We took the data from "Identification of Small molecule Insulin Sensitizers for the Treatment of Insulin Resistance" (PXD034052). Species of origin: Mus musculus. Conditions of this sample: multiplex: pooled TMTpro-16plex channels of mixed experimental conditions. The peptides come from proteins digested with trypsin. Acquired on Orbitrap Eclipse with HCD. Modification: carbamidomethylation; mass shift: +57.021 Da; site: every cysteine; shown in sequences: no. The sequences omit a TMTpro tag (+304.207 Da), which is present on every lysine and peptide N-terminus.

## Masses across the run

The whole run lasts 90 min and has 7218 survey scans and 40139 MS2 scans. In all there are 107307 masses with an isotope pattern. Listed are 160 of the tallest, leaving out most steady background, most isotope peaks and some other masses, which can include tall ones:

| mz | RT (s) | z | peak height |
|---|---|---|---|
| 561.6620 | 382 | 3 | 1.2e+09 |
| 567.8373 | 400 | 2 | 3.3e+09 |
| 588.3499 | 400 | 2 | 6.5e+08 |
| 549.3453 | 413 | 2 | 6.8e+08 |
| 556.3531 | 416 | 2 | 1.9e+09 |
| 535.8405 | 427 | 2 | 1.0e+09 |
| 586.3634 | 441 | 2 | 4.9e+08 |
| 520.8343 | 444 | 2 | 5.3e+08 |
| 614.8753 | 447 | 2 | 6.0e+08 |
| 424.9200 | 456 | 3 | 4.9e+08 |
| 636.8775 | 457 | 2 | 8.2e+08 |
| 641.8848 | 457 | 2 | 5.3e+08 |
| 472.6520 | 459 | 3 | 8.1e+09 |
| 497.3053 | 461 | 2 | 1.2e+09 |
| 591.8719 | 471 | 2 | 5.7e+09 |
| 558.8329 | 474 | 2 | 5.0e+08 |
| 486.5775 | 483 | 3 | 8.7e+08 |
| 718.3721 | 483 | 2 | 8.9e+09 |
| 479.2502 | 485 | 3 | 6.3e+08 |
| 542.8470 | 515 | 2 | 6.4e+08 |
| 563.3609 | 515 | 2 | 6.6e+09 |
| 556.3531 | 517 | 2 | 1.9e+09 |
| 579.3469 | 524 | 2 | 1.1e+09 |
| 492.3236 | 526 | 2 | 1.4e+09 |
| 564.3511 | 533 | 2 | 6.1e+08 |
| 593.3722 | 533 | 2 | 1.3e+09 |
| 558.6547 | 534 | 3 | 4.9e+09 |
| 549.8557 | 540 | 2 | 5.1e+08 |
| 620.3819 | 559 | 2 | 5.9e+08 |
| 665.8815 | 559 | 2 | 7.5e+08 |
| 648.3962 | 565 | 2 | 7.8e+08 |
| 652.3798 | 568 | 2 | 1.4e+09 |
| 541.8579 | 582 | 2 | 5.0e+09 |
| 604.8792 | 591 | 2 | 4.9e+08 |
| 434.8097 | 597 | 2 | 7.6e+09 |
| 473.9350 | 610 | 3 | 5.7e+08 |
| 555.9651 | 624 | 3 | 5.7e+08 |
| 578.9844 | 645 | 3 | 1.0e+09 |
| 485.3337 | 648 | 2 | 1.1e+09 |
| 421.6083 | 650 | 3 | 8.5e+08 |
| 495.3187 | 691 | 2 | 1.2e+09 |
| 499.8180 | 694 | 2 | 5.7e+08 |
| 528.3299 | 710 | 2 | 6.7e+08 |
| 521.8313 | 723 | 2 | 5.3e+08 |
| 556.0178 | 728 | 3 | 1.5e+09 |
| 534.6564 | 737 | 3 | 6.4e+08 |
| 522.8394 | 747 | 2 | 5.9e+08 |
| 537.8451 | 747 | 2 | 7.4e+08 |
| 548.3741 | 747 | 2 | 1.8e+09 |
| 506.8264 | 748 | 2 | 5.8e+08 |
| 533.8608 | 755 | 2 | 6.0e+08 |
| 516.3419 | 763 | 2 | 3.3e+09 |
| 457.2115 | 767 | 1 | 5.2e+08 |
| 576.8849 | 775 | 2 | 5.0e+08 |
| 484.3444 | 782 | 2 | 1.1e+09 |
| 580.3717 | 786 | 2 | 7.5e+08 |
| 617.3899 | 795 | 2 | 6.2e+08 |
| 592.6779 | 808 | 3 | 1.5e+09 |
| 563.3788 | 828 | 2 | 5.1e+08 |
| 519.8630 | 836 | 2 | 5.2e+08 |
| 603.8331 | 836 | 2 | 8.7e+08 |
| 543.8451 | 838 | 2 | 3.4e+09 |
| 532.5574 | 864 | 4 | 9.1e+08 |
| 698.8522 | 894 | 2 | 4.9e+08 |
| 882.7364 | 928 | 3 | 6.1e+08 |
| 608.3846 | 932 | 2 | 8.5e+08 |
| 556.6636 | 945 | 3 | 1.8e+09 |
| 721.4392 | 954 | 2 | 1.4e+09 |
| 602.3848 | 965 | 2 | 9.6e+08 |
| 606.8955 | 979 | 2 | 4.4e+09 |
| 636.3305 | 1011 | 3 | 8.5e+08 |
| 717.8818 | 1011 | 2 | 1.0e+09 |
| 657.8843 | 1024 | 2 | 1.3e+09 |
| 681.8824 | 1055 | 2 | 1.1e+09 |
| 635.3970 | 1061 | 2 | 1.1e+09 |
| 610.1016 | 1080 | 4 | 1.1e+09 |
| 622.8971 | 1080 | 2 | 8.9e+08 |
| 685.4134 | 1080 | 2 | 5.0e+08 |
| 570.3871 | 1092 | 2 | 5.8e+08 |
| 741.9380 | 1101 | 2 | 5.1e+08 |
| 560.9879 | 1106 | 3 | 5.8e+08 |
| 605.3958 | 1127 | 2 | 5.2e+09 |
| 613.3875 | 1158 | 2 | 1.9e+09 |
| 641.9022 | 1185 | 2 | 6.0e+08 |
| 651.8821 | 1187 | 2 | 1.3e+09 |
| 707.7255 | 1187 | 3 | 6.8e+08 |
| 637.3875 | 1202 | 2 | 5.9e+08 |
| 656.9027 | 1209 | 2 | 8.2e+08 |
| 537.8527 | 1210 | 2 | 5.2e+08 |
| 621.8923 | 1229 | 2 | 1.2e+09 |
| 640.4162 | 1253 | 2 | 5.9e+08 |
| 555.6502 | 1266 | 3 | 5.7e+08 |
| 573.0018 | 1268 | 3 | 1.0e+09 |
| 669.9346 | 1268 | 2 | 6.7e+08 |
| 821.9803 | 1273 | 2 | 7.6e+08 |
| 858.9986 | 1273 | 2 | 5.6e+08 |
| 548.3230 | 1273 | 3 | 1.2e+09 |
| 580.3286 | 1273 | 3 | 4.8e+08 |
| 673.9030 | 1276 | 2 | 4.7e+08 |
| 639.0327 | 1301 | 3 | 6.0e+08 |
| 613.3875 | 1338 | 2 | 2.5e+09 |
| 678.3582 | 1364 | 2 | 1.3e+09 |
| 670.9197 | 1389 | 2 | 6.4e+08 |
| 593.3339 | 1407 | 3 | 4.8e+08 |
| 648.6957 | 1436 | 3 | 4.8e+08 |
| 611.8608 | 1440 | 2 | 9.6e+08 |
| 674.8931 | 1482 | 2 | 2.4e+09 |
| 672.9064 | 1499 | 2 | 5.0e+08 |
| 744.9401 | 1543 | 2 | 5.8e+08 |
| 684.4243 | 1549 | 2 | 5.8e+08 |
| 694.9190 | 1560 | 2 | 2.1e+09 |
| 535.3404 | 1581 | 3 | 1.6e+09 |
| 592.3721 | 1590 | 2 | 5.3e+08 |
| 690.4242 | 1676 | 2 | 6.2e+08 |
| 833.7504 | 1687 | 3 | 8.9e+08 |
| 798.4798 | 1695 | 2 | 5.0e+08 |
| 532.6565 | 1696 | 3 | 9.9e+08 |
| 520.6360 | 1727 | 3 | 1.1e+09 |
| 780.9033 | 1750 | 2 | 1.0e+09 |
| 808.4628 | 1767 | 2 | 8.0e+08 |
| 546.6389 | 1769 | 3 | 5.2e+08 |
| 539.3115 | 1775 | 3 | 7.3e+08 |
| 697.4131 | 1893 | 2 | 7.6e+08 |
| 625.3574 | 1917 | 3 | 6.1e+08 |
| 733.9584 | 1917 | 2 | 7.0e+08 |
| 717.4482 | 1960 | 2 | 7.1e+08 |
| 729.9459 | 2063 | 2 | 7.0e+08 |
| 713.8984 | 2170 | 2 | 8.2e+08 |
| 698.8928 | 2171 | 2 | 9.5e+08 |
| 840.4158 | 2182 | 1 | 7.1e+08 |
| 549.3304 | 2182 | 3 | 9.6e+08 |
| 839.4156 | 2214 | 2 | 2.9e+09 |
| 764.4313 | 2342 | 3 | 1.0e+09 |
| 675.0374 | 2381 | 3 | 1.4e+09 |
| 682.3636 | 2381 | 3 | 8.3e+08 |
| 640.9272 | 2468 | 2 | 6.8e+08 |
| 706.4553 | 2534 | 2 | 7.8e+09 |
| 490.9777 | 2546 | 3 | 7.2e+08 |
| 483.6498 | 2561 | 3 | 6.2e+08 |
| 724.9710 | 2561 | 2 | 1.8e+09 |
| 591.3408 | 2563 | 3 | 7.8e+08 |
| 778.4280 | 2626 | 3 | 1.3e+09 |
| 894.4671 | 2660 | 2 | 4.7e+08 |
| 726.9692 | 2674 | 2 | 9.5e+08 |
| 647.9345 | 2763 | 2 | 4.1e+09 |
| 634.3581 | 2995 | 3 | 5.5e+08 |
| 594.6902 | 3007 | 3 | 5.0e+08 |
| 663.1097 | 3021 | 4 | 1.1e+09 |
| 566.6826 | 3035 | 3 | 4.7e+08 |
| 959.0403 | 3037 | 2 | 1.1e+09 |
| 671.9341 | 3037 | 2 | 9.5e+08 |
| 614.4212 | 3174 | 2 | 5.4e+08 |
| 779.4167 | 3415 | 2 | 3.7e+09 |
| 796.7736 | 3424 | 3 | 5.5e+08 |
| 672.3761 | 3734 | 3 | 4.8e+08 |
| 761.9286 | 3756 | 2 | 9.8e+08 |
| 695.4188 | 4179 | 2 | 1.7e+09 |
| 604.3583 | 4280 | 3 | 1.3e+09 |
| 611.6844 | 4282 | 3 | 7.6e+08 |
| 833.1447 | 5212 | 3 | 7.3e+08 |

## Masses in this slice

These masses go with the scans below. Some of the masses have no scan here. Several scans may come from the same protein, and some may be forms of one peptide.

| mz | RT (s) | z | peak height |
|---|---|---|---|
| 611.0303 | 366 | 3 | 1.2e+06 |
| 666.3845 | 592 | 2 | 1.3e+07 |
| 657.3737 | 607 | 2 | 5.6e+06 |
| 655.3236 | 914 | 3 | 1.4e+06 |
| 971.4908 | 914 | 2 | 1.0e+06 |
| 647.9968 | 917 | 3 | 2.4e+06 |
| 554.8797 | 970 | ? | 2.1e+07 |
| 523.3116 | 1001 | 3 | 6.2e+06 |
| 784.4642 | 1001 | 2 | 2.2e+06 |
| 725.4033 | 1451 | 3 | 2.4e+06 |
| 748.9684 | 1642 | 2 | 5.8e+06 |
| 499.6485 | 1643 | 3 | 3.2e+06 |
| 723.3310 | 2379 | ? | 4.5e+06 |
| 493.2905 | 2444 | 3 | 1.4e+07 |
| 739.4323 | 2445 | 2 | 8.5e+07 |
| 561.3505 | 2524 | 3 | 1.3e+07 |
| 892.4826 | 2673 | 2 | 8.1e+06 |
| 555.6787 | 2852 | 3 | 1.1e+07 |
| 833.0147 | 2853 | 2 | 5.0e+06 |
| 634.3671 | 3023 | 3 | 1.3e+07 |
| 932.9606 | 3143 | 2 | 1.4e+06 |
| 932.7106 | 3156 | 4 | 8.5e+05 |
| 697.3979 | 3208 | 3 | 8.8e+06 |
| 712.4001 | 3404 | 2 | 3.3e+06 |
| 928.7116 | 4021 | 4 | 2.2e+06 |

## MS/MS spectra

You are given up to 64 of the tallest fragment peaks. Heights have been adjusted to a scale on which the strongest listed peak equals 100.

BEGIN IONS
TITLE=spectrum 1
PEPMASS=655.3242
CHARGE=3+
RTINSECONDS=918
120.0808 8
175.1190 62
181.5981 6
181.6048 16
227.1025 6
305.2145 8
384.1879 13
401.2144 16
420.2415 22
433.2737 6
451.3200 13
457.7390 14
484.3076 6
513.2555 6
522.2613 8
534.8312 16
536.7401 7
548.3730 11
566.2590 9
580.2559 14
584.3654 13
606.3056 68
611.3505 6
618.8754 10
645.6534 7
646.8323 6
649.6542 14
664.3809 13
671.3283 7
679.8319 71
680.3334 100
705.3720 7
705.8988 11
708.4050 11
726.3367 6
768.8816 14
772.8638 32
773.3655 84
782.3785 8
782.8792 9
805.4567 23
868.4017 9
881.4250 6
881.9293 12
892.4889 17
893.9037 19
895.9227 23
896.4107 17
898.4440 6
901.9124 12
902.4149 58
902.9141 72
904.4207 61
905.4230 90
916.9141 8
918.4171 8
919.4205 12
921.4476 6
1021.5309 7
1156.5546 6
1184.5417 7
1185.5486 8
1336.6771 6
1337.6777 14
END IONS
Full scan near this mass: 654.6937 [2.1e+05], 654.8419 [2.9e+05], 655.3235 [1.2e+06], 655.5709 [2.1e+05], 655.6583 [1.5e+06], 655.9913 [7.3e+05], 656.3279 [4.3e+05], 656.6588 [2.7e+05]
Likeliest peptide: DADVSEESPPPLPER, carrying a sodium ion in place of a proton (+21.982 Da) at an undetermined site
Confidence in the match: 0.90
Fragment ions: y1 = 175.1190; y3 = 401.2144; y5 = 611.3505; y6 = 708.4050; y7 = 805.4567; y8 = 892.4889; y9^2 = 522.2613; y12^2 = 679.8319; y14^2 = 772.8638; b1 = 420.2415; b3 = 606.3056; b4 = 705.3720; b6 = 921.4476; y3-17 = 384.1879; y9-18^2 = 513.2555; p-17^3 = 649.6542; tag ion = 305.2145; y12^2 M+1 = 680.3334

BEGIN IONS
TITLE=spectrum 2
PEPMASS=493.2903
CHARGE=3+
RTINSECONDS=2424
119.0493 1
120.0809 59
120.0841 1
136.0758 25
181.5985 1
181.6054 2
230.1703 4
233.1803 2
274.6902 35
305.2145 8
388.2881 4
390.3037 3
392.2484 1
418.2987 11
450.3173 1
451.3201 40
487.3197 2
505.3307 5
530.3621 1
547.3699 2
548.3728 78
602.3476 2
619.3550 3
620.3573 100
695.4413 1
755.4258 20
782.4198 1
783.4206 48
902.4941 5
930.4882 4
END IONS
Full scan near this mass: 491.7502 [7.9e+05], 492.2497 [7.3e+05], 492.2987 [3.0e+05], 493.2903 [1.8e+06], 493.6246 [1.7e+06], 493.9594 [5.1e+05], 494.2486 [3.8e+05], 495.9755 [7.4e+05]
Likeliest peptide: LSDYFPK
Confidence in the match: 0.99
Fragment ions: y1 = 451.3201; y2 = 548.3728; y2^2 = 274.6902; y3 = 695.4413; b1 = 418.2987; b2 = 505.3307; b3 = 620.3573; b4 = 783.4206; b5 = 930.4882; y2-18 = 530.3621; b2-18 = 487.3197; b3-18 = 602.3476; a1 = 390.3037; a4 = 755.4258; a5 = 902.4941; immonium F = 120.0809; immonium Y = 136.0758; tag ion = 305.2145

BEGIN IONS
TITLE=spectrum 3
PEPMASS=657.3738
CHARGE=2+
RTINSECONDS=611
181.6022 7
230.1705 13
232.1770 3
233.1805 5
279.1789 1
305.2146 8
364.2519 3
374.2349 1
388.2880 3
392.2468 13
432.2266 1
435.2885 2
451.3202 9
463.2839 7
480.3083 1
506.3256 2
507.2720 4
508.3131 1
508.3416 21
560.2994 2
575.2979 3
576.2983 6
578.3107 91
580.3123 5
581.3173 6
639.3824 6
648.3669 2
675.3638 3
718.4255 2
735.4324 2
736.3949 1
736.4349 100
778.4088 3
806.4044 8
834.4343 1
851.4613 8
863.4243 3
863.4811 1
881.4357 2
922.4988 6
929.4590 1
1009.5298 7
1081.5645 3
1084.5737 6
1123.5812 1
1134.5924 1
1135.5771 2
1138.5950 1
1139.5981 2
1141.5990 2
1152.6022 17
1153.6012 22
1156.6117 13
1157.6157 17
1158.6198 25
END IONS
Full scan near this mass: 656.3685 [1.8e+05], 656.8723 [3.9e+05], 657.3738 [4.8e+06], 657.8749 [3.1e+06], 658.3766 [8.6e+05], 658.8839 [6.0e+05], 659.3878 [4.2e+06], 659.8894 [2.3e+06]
Likeliest peptide: SADPMGK
Confidence in the match: 0.99
Fragment ions: y1 = 451.3202; y2 = 508.3416; y3 = 639.3824; y4 = 736.4349; y5 = 851.4613; y6 = 922.4988; b1 = 392.2468; b2 = 463.2839; b3 = 578.3107; b4 = 675.3638; b5 = 806.4044; b6 = 863.4243; y4-18 = 718.4255; y5-17 = 834.4343; b3-18 = 560.2994; a1 = 364.2519; a2 = 435.2885; a5 = 778.4088; p-18^2 = 648.3669; tag ion = 305.2146

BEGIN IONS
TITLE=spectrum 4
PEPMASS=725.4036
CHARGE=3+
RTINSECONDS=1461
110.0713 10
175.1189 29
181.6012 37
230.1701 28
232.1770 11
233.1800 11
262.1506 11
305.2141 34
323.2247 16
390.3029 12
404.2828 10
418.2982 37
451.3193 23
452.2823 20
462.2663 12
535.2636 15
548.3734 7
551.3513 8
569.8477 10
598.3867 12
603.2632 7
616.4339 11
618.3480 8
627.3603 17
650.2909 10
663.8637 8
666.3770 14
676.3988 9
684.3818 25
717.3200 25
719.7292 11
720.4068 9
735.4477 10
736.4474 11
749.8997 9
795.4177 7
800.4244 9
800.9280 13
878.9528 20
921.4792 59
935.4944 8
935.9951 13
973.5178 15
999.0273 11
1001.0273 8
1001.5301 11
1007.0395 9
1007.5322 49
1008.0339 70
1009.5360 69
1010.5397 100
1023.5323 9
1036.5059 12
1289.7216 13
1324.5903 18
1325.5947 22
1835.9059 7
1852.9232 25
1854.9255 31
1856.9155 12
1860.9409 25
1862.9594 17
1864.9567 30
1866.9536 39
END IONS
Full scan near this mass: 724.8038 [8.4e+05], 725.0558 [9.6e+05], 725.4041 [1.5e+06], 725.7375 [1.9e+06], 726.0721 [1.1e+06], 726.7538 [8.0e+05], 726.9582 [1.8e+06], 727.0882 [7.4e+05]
Likeliest peptide: IKGCADNMTLTVSR
Confidence in the match: 0.99
Fragment ions: y1 = 175.1189; y2 = 262.1506; y4 = 462.2663; y6 = 676.3988; y8 = 921.4792; y9 = 1036.5059; y12 = 1324.5903; y13^2 = 878.9528; b1 = 418.2982; b5^2 = 569.8477; b6^2 = 627.3603; b7^2 = 684.3818; b8^2 = 749.8997; b9^2 = 800.4244; a1 = 390.3029; p-17^3 = 719.7292; tag ion = 305.2141; b9^2 M+1 = 800.9280; y12 M+1 = 1325.5947

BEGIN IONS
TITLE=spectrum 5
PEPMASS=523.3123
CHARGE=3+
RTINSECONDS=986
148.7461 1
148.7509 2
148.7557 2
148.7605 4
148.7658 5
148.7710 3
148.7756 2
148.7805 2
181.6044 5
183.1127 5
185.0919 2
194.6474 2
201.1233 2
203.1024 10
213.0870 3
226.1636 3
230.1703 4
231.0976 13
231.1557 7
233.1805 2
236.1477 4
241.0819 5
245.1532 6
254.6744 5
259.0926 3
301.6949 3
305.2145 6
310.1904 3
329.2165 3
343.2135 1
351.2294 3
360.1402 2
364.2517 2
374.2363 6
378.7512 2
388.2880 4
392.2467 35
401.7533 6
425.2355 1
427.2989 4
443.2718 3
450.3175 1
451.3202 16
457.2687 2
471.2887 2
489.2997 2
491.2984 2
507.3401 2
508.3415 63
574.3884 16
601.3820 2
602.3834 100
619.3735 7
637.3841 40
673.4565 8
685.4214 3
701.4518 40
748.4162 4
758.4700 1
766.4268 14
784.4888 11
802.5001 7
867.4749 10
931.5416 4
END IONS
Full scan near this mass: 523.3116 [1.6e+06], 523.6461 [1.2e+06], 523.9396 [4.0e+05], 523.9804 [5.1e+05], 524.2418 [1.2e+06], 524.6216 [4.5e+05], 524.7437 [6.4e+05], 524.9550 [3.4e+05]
Likeliest peptide: SPLVTEEGK
Confidence in the match: 0.99
Fragment ions: y1 = 451.3202; y1^2 = 226.1636; y2 = 508.3415; y2^2 = 254.6744; y3 = 637.3841; y4 = 766.4268; y5 = 867.4749; b1 = 392.2467; b2 = 489.2997; b3 = 602.3834; b4 = 701.4518; b5 = 802.5001; b6 = 931.5416; y3-18 = 619.3735; y3-18^2 = 310.1904; y4-18 = 748.4162; y5-18^2 = 425.2355; b2-18 = 471.2887; b5-18 = 784.4888; a1 = 364.2517; a3 = 574.3884; a4 = 673.4565; internal VT-18 = 183.1127; internal VT = 201.1233; internal TE-28 = 203.1024; internal TE-18 = 213.0870; internal TE = 231.0976; internal EE-18 = 241.0819; internal EE = 259.0926; internal TEE = 360.1402; tag ion = 305.2145

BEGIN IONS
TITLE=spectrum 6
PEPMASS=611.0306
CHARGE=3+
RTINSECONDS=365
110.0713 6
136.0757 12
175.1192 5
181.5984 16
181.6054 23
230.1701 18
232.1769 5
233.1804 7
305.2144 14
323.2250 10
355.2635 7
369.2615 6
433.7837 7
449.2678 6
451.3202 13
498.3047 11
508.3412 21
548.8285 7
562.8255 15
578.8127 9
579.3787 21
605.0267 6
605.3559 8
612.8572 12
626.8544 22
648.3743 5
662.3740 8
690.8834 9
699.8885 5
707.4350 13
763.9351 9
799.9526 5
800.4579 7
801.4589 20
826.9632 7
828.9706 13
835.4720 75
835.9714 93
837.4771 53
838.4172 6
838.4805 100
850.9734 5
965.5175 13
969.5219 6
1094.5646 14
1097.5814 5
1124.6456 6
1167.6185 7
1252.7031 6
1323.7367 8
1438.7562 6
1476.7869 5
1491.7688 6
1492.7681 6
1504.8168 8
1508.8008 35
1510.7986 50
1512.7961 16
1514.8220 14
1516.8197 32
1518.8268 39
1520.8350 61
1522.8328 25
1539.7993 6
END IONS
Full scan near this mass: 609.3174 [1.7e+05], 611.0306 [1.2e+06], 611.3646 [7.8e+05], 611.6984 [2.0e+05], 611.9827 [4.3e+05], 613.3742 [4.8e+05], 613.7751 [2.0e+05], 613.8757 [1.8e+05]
Likeliest peptide: KEEEQAGK
Confidence in the match: 0.99
Fragment ions: y1 = 451.3202; y2 = 508.3412; y3 = 579.3787; y4 = 707.4350; y6 = 965.5175; y7 = 1094.5646; b1^2 = 369.2615; b2^2 = 433.7837; b3^2 = 498.3047; b4 = 1124.6456; b4^2 = 562.8255; b5 = 1252.7031; b5^2 = 626.8544; b6 = 1323.7367; b6^2 = 662.3740; b7^2 = 690.8834; p-18^3 = 605.0267; p-17^3 = 605.3559; tag ion = 305.2144

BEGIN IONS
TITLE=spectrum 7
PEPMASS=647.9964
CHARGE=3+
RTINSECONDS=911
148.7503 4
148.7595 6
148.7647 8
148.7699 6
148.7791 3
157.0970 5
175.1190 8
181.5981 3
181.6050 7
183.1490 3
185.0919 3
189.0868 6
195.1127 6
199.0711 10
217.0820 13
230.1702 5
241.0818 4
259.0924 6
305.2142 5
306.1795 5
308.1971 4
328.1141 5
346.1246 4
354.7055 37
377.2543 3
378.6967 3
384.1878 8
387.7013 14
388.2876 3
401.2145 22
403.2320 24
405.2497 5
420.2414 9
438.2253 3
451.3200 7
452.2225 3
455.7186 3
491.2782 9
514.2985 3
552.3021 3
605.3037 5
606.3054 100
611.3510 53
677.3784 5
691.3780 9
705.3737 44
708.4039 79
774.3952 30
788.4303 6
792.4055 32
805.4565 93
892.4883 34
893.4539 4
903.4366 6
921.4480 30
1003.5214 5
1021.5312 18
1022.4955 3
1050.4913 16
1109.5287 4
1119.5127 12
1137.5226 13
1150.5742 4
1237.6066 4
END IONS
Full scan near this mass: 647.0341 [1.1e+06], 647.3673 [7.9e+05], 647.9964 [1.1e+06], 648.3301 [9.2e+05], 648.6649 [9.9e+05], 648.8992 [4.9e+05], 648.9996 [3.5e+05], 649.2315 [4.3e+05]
Compared with scan 1, this peptide measures about 21.98 Da lighter. The peaks in common include that scan's b4, b6, y1, y3, y5, y6, y7 and y8.
Likeliest peptide: DADVSEESPPPLPER
Confidence in the match: 0.99
Fragment ions: y1 = 175.1190; y3 = 401.2145; y4 = 514.2985; y5 = 611.3510; y5^2 = 306.1795; y6 = 708.4039; y6^2 = 354.7055; y7 = 805.4565; y7^2 = 403.2320; y8 = 892.4883; y9 = 1021.5312; y10 = 1150.5742; y11 = 1237.6066; b1 = 420.2414; b2 = 491.2782; b3 = 606.3054; b4 = 705.3737; b5 = 792.4055; b6 = 921.4480; b7 = 1050.4913; b8 = 1137.5226; y3-17 = 384.1878; y6-17 = 691.3780; y7-17 = 788.4303; y9-18 = 1003.5214; b5-18 = 774.3952; b6-18 = 903.4366; b8-18 = 1119.5127; a4 = 677.3784; a6 = 893.4539; a7 = 1022.4955; a8 = 1109.5287; internal SP-28 = 157.0970; internal SP = 185.0919; internal SE-28 = 189.0868; internal PP = 195.1127; internal SE-18 = 199.0711; internal SE = 217.0820; internal EE-18 = 241.0818; internal EE = 259.0924; internal PPL = 308.1971; internal SEE-18 = 328.1141; internal SEE = 346.1246; internal PPPL = 405.2497; tag ion = 305.2142

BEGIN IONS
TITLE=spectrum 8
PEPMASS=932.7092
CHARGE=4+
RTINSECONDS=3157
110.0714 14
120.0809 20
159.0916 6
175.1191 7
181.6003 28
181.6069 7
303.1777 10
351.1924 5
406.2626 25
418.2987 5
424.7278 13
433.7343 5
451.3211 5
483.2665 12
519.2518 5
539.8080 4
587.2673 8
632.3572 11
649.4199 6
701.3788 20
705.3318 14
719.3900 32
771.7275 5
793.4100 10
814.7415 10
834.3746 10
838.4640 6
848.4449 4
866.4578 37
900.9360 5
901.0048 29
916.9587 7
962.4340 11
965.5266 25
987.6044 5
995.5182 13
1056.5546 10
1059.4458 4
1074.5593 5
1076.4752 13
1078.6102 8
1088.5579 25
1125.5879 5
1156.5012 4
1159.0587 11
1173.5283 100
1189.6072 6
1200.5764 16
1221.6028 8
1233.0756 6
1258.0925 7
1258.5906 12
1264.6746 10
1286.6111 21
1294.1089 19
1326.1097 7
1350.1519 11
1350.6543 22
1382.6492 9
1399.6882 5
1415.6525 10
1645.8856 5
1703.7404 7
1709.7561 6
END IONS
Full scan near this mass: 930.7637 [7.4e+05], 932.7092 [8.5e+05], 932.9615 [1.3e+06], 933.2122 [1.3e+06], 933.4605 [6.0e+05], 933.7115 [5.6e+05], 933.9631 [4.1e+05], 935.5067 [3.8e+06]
Likeliest peptide: TPESFVLADM[+15.9949]PVRPEWHELPNQEWSEQR
Confidence in the match: 0.99
Fragment ions: y1 = 175.1191; y2 = 303.1777; y4 = 519.2518; y5 = 705.3318; y6 = 834.3746; y7 = 962.4340; y8 = 1076.4752; y9 = 1173.5283; y9^2 = 587.2673; y10 = 1286.6111; y11 = 1415.6525; y18^2 = 1159.0587; b1 = 406.2626; b3 = 632.3572; b4 = 719.3900; b5 = 866.4578; b6 = 965.5266; b7 = 1078.6102; b9 = 1264.6746; b15^2 = 995.5182; b16^2 = 1088.5579; b17^3 = 771.7275; b18^2 = 1221.6028; b18^3 = 814.7415; y8-17 = 1059.4458; y9-17 = 1156.5012; b4-18 = 701.3788; b5-18 = 848.4449; a5 = 838.4640; immonium H = 110.0714; immonium F = 120.0809; immonium W = 159.0916

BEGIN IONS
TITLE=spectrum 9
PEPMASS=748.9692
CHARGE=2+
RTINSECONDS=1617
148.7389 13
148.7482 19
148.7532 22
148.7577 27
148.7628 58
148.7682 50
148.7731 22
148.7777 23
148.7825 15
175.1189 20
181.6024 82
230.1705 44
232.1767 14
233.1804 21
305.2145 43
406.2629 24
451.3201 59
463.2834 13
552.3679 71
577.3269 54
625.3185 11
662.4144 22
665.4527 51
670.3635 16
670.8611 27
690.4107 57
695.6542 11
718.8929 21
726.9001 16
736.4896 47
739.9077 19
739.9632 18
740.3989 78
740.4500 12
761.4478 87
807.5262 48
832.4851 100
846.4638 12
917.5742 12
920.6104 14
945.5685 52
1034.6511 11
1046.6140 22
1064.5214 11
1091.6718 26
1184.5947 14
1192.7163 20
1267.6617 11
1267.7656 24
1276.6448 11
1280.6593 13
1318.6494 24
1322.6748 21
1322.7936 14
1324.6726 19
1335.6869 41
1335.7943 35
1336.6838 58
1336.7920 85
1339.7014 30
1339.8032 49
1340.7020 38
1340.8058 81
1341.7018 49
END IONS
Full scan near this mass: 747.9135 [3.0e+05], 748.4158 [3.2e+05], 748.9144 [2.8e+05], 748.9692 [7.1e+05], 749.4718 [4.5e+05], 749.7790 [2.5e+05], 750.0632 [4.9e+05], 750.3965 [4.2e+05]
Likeliest peptide: TGNLAALTK
Confidence in the match: 0.99
Fragment ions: y1 = 451.3201; y2 = 552.3679; y3 = 665.4527; y4 = 736.4896; y5 = 807.5262; y6 = 920.6104; y7 = 1034.6511; y8 = 1091.6718; b1 = 406.2629; b2 = 463.2834; b3 = 577.3269; b4 = 690.4107; b5 = 761.4478; b6 = 832.4851; b7 = 945.5685; b8 = 1046.6140; a4 = 662.4144; a7 = 917.5742; p-18^2 = 739.9632; p-17^2 = 740.4500; tag ion = 305.2145

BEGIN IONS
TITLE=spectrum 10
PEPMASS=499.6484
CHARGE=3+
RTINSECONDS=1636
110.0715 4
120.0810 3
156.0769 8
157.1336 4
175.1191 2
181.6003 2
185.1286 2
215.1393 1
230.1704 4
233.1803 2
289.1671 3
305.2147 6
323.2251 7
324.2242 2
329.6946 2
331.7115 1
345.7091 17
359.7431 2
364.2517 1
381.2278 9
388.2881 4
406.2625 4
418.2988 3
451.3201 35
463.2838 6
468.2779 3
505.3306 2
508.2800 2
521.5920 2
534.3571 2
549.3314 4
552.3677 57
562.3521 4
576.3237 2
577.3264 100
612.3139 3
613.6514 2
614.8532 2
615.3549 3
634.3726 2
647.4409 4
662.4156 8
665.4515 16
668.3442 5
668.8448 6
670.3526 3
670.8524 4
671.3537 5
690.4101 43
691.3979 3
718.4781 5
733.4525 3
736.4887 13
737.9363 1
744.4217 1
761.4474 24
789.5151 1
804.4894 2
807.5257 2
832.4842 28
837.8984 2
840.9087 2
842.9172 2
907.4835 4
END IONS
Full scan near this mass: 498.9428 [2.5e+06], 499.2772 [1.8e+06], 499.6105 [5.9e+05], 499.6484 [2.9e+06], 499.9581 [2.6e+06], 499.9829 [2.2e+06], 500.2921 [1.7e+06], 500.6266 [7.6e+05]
The same neutral mass as scan 9, in a different charge state and at about the same time. The peaks in common include scan 9's b4, b5, b6, y1, y2, y3, y4 and y5.
Likeliest peptide: TGNLAALTK
Confidence in the match: 0.99
Fragment ions: y1 = 451.3201; y2 = 552.3677; y3 = 665.4515; y4 = 736.4887; y5 = 807.5257; b1 = 406.2625; b2 = 463.2838; b3 = 577.3264; b4 = 690.4101; b5 = 761.4474; b6 = 832.4842; y2-18 = 534.3571; y3-18 = 647.4409; y3-18^2 = 324.2242; y4-18 = 718.4781; y4-18^2 = 359.7431; y5-18 = 789.5151; b5-17 = 744.4217; a3 = 549.3314; a4 = 662.4156; a5 = 733.4525; a6 = 804.4894; internal LA-28 = 157.1336; internal LA = 185.1286; internal LT = 215.1393; tag ion = 305.2147

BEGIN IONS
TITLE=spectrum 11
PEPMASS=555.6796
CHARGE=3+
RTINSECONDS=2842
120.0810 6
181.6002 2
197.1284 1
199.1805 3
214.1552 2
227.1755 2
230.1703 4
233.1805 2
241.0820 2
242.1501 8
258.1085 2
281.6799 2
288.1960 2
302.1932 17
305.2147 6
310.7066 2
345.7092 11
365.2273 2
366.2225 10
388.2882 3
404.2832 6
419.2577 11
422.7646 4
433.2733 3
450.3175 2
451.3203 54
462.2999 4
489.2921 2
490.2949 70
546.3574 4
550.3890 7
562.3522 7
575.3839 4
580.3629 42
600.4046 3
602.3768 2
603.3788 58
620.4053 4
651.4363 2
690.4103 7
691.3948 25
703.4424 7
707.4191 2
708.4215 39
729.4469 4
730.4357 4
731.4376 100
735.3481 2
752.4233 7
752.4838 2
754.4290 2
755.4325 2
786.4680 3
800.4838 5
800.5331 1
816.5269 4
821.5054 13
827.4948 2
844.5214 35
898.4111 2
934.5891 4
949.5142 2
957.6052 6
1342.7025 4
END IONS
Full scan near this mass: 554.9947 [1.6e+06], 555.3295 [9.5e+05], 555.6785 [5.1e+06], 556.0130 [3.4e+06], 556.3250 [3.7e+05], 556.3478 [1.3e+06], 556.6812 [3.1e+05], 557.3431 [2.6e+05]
Likeliest peptide: NALQLLQEK
Confidence in the match: 0.99
Fragment ions: y1 = 451.3203; y2 = 580.3629; y3 = 708.4215; y4 = 821.5054; y5 = 934.5891; b1 = 419.2577; b2 = 490.2949; b3 = 603.3788; b4 = 731.4376; b5 = 844.5214; b6 = 957.6052; y2-18 = 562.3522; y2-18^2 = 281.6799; y3-18 = 690.4103; y3-17 = 691.3948; y3-18^2 = 345.7092; b5-17 = 827.4948; a2 = 462.2999; a3 = 575.3839; a4 = 703.4424; a5 = 816.5269; internal LL-28 = 199.1805; internal LQ-28 = 214.1552; internal LL = 227.1755; internal LQ = 242.1501; internal QE = 258.1085; tag ion = 305.2147

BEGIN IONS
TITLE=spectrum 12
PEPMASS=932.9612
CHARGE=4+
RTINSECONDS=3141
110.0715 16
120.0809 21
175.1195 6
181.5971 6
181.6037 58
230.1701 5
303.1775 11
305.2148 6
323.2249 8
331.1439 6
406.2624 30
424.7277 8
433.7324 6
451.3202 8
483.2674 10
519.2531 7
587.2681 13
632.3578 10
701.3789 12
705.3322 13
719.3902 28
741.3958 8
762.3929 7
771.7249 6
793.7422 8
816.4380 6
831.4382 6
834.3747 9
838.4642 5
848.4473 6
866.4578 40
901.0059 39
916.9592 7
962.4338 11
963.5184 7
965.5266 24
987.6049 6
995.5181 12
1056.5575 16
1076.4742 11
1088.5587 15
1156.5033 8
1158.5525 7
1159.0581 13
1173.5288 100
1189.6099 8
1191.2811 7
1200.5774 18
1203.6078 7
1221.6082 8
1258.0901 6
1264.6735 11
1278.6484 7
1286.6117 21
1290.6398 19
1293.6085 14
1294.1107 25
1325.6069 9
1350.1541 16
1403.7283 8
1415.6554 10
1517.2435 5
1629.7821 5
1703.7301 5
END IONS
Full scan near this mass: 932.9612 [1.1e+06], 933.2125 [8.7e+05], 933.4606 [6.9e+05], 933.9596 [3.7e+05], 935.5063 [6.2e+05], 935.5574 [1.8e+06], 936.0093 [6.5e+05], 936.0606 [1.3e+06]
Likeliest peptide: TPESFVLADM[+15.9949]PVRPEWHELPNQEWSEQR via the M+1 peak
Confidence in the match: 0.98
Fragment ions: y1 = 175.1195; y2 = 303.1775; y4 = 519.2531; y5 = 705.3322; y6 = 834.3747; y7 = 962.4338; y8 = 1076.4742; y9 = 1173.5288; y9^2 = 587.2681; y10 = 1286.6117; y11 = 1415.6554; y18^2 = 1159.0581; y21^2 = 1325.6069; b1 = 406.2624; b3 = 632.3578; b4 = 719.3902; b5 = 866.4578; b6 = 965.5266; b9 = 1264.6735; b15^2 = 995.5181; b16^2 = 1088.5587; b17^3 = 771.7249; b18^2 = 1221.6082; y9-17 = 1156.5033; y21-64^2 = 1293.6085; b4-18 = 701.3789; b5-18 = 848.4473; a5 = 838.4642; immonium H = 110.0715; immonium F = 120.0809; tag ion = 305.2148; y21-64^2 M+1 = 1294.1107

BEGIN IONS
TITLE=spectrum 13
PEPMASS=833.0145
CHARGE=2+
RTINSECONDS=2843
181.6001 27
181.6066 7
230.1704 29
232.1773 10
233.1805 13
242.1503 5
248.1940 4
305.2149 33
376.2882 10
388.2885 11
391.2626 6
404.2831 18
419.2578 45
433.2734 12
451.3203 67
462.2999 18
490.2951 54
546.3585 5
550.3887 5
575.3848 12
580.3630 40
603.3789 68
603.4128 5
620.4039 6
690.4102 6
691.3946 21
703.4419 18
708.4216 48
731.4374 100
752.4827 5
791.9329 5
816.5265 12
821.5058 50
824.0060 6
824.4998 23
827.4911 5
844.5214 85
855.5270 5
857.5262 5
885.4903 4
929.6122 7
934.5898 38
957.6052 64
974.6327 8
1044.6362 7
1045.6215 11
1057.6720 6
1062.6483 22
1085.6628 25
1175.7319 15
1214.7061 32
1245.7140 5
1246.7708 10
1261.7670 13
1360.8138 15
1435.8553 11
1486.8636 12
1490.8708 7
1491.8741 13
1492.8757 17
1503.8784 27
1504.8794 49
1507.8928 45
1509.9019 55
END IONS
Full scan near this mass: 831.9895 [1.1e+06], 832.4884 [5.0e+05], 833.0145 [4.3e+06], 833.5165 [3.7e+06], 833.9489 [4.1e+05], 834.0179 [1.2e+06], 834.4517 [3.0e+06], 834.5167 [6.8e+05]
Same neutral mass as scan 11, in a different charge state and at about the same time. The peaks in common include that scan's b4, b5, b6, y1, y2, y3, y4 and y5.
Likeliest peptide: NALQLLQEK
Confidence in the match: 0.99
Fragment ions: y1 = 451.3203; y2 = 580.3630; y3 = 708.4216; y4 = 821.5058; y5 = 934.5898; y6 = 1062.6483; y7 = 1175.7319; y8 = 1246.7708; b1 = 419.2578; b2 = 490.2951; b3 = 603.3789; b4 = 731.4374; b5 = 844.5214; b6 = 957.6052; b7 = 1085.6628; b8 = 1214.7061; y3-18 = 690.4102; y3-17 = 691.3946; y6-18 = 1044.6362; y6-17 = 1045.6215; b5-17 = 827.4911; a1 = 391.2626; a2 = 462.2999; a3 = 575.3848; a4 = 703.4419; a5 = 816.5265; a6 = 929.6122; a7 = 1057.6720; p-18^2 = 824.0060; p-17^2 = 824.4998; internal LQ = 242.1503; tag ion = 305.2149

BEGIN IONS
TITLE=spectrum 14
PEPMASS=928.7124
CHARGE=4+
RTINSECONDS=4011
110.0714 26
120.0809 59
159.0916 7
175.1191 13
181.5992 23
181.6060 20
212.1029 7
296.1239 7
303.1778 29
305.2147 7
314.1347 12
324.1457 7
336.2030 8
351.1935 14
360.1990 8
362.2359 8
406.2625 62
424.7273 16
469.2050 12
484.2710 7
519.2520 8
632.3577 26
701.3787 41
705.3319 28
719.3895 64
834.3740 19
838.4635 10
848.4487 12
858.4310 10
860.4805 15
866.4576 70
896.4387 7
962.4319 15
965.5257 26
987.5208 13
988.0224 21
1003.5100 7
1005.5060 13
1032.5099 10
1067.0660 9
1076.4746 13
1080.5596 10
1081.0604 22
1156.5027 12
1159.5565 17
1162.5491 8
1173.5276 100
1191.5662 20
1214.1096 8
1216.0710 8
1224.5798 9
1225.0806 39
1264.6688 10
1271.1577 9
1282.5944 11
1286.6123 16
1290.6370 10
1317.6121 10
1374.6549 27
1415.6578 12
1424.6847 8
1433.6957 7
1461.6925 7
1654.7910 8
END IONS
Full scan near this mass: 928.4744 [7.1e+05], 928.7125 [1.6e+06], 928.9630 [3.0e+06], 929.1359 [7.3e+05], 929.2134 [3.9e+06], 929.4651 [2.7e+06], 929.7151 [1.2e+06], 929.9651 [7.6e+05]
Compared with scan 8, the neutral mass is about 15.99 Da lighter. Shared peaks include that scan's y4, y5, y6, y7, y8, y9, y10 and y11. Moved by the same mass, divided by the ion's charge: that scan's b15^2 to 987.5208, b16^2 to 1080.5596.
Likeliest peptide: TPESFVLADMPVRPEWHELPNQEWSEQR
Confidence in the match: 0.99
Fragment ions: y1 = 175.1191; y2 = 303.1778; y4 = 519.2520; y5 = 705.3319; y6 = 834.3740; y7 = 962.4319; y8 = 1076.4746; y9 = 1173.5276; y10 = 1286.6123; y11 = 1415.6578; y19^2 = 1224.5798; y21^2 = 1317.6121; b1 = 406.2625; b3 = 632.3577; b4 = 719.3895; b5 = 866.4576; b6 = 965.5257; b9 = 1264.6688; b15^2 = 987.5208; b16^2 = 1080.5596; y9-17 = 1156.5027; y19-17^2 = 1216.0710; b4-18 = 701.3787; b5-18 = 848.4487; a5 = 838.4635; internal PN = 212.1029; internal PES-18 = 296.1239; internal PES = 314.1347; internal WH = 324.1457; internal PNQE = 469.2050; internal MPVR = 484.2710; immonium H = 110.0714; immonium F = 120.0809; immonium W = 159.0916; tag ion = 305.2147; b15^2 M+1 = 988.0224; b16^2 M+1 = 1081.0604

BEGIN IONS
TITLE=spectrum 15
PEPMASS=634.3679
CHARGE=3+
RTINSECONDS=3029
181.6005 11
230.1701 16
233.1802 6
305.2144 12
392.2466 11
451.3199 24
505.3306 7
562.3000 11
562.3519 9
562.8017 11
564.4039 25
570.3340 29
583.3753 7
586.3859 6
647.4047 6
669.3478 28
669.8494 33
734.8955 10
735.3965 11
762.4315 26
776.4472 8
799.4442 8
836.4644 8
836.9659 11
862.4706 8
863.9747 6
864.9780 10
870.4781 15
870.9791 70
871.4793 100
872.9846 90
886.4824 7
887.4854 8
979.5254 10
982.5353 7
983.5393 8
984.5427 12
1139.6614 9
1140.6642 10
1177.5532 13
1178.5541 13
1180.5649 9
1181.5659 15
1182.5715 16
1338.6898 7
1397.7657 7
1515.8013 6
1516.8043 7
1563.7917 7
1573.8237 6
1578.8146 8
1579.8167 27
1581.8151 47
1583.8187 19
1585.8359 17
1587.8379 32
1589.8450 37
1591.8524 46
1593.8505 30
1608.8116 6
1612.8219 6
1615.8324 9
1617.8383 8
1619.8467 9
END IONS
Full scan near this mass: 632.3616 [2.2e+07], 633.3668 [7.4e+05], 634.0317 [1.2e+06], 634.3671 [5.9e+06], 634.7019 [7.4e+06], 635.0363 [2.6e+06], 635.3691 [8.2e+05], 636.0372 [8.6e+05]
Likeliest peptide: SLGAEPLEVDLK + a sodium ion in place of a proton (+21.982 Da) (site open)
Confidence in the match: 0.40
Alternatives: anything else (0.60)
Fragment ions: y1 = 451.3199; y2 = 564.4039; y7 = 1139.6614; y7^2 = 570.3340; b1 = 392.2466; b2 = 505.3306; b3 = 562.3519; b5 = 762.4315; tag ion = 305.2144; y7 M+1 = 1140.6642

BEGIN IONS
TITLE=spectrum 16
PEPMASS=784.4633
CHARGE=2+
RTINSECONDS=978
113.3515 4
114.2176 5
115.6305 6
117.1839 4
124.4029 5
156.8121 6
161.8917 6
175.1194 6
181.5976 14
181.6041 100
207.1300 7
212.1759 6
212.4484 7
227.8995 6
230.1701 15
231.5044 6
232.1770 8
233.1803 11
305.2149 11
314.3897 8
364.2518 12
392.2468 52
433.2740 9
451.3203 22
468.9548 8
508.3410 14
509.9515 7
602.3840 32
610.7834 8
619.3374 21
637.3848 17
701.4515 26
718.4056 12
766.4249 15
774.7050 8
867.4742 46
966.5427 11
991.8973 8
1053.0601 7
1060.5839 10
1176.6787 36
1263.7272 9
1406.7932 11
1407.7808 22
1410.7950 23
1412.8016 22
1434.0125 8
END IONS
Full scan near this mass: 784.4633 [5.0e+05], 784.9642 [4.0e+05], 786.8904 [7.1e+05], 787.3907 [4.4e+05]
The same neutral mass as scan 5, at another charge and at about the same time. Shared peaks include scan 5's b1, b3, b4, y1, y2, y3, y4 and y5.
Likeliest peptide: SPLVTEEGK
Confidence in the match: 0.99
Fragment ions: y1 = 451.3203; y2 = 508.3410; y3 = 637.3848; y4 = 766.4249; y5 = 867.4742; y6 = 966.5427; y8 = 1176.6787; b1 = 392.2468; b3 = 602.3840; b4 = 701.4515; b7 = 1060.5839; a1 = 364.2518; tag ion = 305.2149

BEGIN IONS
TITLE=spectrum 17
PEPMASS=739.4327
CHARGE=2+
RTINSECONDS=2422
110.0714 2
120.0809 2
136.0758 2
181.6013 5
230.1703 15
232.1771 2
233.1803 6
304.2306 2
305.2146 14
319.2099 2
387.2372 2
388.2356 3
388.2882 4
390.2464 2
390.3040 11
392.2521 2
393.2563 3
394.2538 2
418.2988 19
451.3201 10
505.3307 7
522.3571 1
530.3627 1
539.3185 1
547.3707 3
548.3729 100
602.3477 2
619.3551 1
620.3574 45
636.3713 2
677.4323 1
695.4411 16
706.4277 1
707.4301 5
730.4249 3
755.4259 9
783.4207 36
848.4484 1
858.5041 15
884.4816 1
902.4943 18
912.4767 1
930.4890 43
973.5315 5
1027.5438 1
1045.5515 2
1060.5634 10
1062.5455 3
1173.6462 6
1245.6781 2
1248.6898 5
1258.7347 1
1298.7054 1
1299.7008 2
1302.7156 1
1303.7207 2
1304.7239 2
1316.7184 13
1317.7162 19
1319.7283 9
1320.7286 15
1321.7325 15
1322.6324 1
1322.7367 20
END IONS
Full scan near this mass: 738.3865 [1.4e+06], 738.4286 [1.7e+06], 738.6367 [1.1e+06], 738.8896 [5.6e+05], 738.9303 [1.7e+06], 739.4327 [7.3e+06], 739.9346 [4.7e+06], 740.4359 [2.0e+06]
Same neutral mass as scan 2, in a different charge state and at about the same time. Shared peaks include scan 2's b1, b2, b3, b4, b5, y1, y2 and y3.
Likeliest peptide: LSDYFPK
Confidence in the match: 0.99
Fragment ions: y1 = 451.3201; y2 = 548.3729; y3 = 695.4411; y4 = 858.5041; y5 = 973.5315; y6 = 1060.5634; b1 = 418.2988; b2 = 505.3307; b3 = 620.3574; b4 = 783.4207; b5 = 930.4890; b6 = 1027.5438; y2-18 = 530.3627; y3-18 = 677.4323; b3-18 = 602.3477; b5-18 = 912.4767; a1 = 390.3040; a4 = 755.4259; a5 = 902.4943; p-18^2 = 730.4249; immonium F = 120.0809; immonium Y = 136.0758; tag ion = 305.2146

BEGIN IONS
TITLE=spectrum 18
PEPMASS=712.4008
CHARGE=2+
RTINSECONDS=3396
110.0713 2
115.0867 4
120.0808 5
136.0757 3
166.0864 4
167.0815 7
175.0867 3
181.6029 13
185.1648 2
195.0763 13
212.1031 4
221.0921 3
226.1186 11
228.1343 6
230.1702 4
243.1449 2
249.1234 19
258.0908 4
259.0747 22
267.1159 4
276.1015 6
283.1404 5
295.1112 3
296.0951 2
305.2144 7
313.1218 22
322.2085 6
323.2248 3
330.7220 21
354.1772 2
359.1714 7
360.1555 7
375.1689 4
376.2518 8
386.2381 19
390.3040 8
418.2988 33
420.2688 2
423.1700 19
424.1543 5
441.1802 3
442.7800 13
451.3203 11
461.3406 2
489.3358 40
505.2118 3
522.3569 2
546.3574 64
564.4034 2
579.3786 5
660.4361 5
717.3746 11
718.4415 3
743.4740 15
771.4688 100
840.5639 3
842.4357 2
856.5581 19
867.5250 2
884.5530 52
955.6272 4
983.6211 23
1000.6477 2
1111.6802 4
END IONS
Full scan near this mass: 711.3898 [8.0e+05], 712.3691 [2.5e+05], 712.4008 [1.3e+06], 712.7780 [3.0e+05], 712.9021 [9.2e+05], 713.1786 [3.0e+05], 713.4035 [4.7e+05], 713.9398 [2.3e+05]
Likeliest peptide: LAGPQLVQM[+15.9949]F
Confidence in the match: 0.99
Fragment ions: y1 = 166.0864; y2 = 313.1218; y3 = 441.1802; b1 = 418.2988; b2 = 489.3358; b3 = 546.3574; b5 = 771.4688; b6 = 884.5530; b7 = 983.6211; b8 = 1111.6802; y2-64 = 249.1234; y2-18 = 295.1112; y3-18 = 423.1700; y3-17 = 424.1543; b6-17 = 867.5250; a1 = 390.3040; a2 = 461.3406; a5 = 743.4740; a6 = 856.5581; a7 = 955.6272; internal PQ = 226.1186; internal VQ = 228.1343; internal QM[+15.9949] = 276.1015; internal GPQ = 283.1404; internal AGPQ = 354.1772; internal VQM[+15.9949] = 375.1689; immonium F = 120.0808; tag ion = 305.2144

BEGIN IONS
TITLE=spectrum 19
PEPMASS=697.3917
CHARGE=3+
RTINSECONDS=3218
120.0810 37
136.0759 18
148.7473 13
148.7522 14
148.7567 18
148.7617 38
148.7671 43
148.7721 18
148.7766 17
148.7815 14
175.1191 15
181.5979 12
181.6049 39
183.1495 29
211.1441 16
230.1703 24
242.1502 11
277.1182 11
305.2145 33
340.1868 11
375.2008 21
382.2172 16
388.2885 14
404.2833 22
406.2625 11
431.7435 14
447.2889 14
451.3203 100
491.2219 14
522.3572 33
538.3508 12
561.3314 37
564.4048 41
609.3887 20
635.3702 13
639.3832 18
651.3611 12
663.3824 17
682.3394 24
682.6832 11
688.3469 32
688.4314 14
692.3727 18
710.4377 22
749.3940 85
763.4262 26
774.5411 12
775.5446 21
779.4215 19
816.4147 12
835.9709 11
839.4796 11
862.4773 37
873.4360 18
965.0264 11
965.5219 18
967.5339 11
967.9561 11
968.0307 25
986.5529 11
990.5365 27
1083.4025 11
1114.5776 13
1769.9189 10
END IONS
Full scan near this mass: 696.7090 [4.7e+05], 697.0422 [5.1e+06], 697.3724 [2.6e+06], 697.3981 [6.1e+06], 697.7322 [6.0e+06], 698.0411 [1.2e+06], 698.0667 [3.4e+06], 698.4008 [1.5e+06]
Likeliest peptide: TTQQIVLQGPGPWGFR via the M+1 peak
Confidence in the match: 0.80
Alternatives: anything else (0.20)
Fragment ions: y1 = 175.1191; y7 = 816.4147; y8 = 873.4360; y10 = 1114.5776; b1 = 406.2625; b3 = 635.3702; b4 = 763.4262; immonium F = 120.0810; tag ion = 305.2145

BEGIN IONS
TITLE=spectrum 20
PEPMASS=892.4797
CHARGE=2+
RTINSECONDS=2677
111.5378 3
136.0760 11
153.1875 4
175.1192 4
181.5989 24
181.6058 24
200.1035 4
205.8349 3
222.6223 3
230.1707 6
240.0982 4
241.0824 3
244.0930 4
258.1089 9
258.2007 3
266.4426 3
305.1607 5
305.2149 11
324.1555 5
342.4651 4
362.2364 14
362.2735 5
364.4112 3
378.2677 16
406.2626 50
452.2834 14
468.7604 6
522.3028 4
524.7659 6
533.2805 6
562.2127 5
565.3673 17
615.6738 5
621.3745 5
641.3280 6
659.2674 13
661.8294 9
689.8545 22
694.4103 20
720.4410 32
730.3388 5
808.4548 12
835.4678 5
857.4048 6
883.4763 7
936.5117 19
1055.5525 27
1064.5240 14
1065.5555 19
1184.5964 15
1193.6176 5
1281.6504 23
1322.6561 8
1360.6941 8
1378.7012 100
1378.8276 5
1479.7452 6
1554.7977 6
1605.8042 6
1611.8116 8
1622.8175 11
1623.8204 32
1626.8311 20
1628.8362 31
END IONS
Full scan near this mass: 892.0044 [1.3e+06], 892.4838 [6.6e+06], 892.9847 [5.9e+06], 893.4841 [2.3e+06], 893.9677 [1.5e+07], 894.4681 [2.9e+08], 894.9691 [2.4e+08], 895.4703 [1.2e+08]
Likeliest peptide: TPPEGYDVVTVFR
Confidence in the match: 0.99
Fragment ions: y1 = 175.1192; y4 = 522.3028; y5 = 621.3745; y6 = 720.4410; y7 = 835.4678; y9 = 1055.5525; y10 = 1184.5964; y11 = 1281.6504; y11^2 = 641.3280; y12 = 1378.7012; y12^2 = 689.8545; b1 = 406.2626; b7 = 1064.5240; y2-17 = 305.1607; y12-18 = 1360.6941; a1 = 378.2677; p-18^2 = 883.4763; internal PPE = 324.1555; internal PEGYD = 562.2127; internal PPEGYD = 659.2674; immonium Y = 136.0760; tag ion = 305.2149

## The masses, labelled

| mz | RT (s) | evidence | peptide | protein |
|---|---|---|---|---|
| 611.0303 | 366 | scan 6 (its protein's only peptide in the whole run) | KEEEQAGK | Rwdd1 (rests on one peptide) |
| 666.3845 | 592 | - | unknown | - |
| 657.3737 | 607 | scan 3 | SADPMGK | Ptpn12 |
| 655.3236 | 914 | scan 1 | DADVSEESPPPLPER plus a sodium ion in place of a proton (+21.982 Da), site not determined | Ptpn12 |
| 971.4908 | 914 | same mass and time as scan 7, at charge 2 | DADVSEESPPPLPER | Ptpn12 |
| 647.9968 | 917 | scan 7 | DADVSEESPPPLPER | Ptpn12 |
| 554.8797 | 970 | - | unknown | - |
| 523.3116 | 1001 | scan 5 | SPLVTEEGK | Pdlim1 |
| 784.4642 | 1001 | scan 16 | SPLVTEEGK | Pdlim1 |
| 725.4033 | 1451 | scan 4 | IKGCADNMTLTVSR | Pdlim1 |
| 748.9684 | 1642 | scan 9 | TGNLAALTK | Dym |
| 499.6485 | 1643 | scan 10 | TGNLAALTK | Dym |
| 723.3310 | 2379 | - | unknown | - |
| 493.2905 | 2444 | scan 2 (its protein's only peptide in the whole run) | LSDYFPK | Cyc1 (rests on one peptide) |
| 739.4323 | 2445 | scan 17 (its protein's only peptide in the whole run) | LSDYFPK | Cyc1 (rests on one peptide) |
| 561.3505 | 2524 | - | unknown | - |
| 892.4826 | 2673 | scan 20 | TPPEGYDVVTVFR | Pdlim1 |
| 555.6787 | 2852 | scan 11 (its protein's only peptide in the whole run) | NALQLLQEK | Stn1 (rests on one peptide) |
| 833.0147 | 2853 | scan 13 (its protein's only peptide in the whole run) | NALQLLQEK | Stn1 (rests on one peptide) |
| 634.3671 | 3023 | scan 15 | SLGAEPLEVDLK and a sodium ion in place of a proton (+21.982 Da), position not fixed by the fragments (only a guess) | Nnt, if the peptide is right |
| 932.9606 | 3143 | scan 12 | TPESFVLADM[+15.9949]PVRPEWHELPNQEWSEQR via the M+1 peak | Ptpn12 |
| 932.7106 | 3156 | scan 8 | TPESFVLADM[+15.9949]PVRPEWHELPNQEWSEQR | Ptpn12 |
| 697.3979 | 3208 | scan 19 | TTQQIVLQGPGPWGFR via the M+1 peak (uncertain) | Pdlim1, if the peptide is right |
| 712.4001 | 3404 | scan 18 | LAGPQLVQM[+15.9949]F | Psmc3 |
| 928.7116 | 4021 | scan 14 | TPESFVLADMPVRPEWHELPNQEWSEQR | Ptpn12 |

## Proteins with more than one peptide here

- Scans 1, 3, 7, 8, 12 and 14: 3 peptides of Tyrosine-protein phosphatase non-receptor type 12 (Ptpn12, P35831). These scans cover residues 411-417 and 666-708 of its 775 residues.
- Scans 4, 5, 16 and 20: 3 peptides of PDZ and LIM domain protein 1 (Pdlim1, O70400). These scans cover residues 70-83, 90-98 and 314-326 of its 327 residues. Scan 19 may belong here too.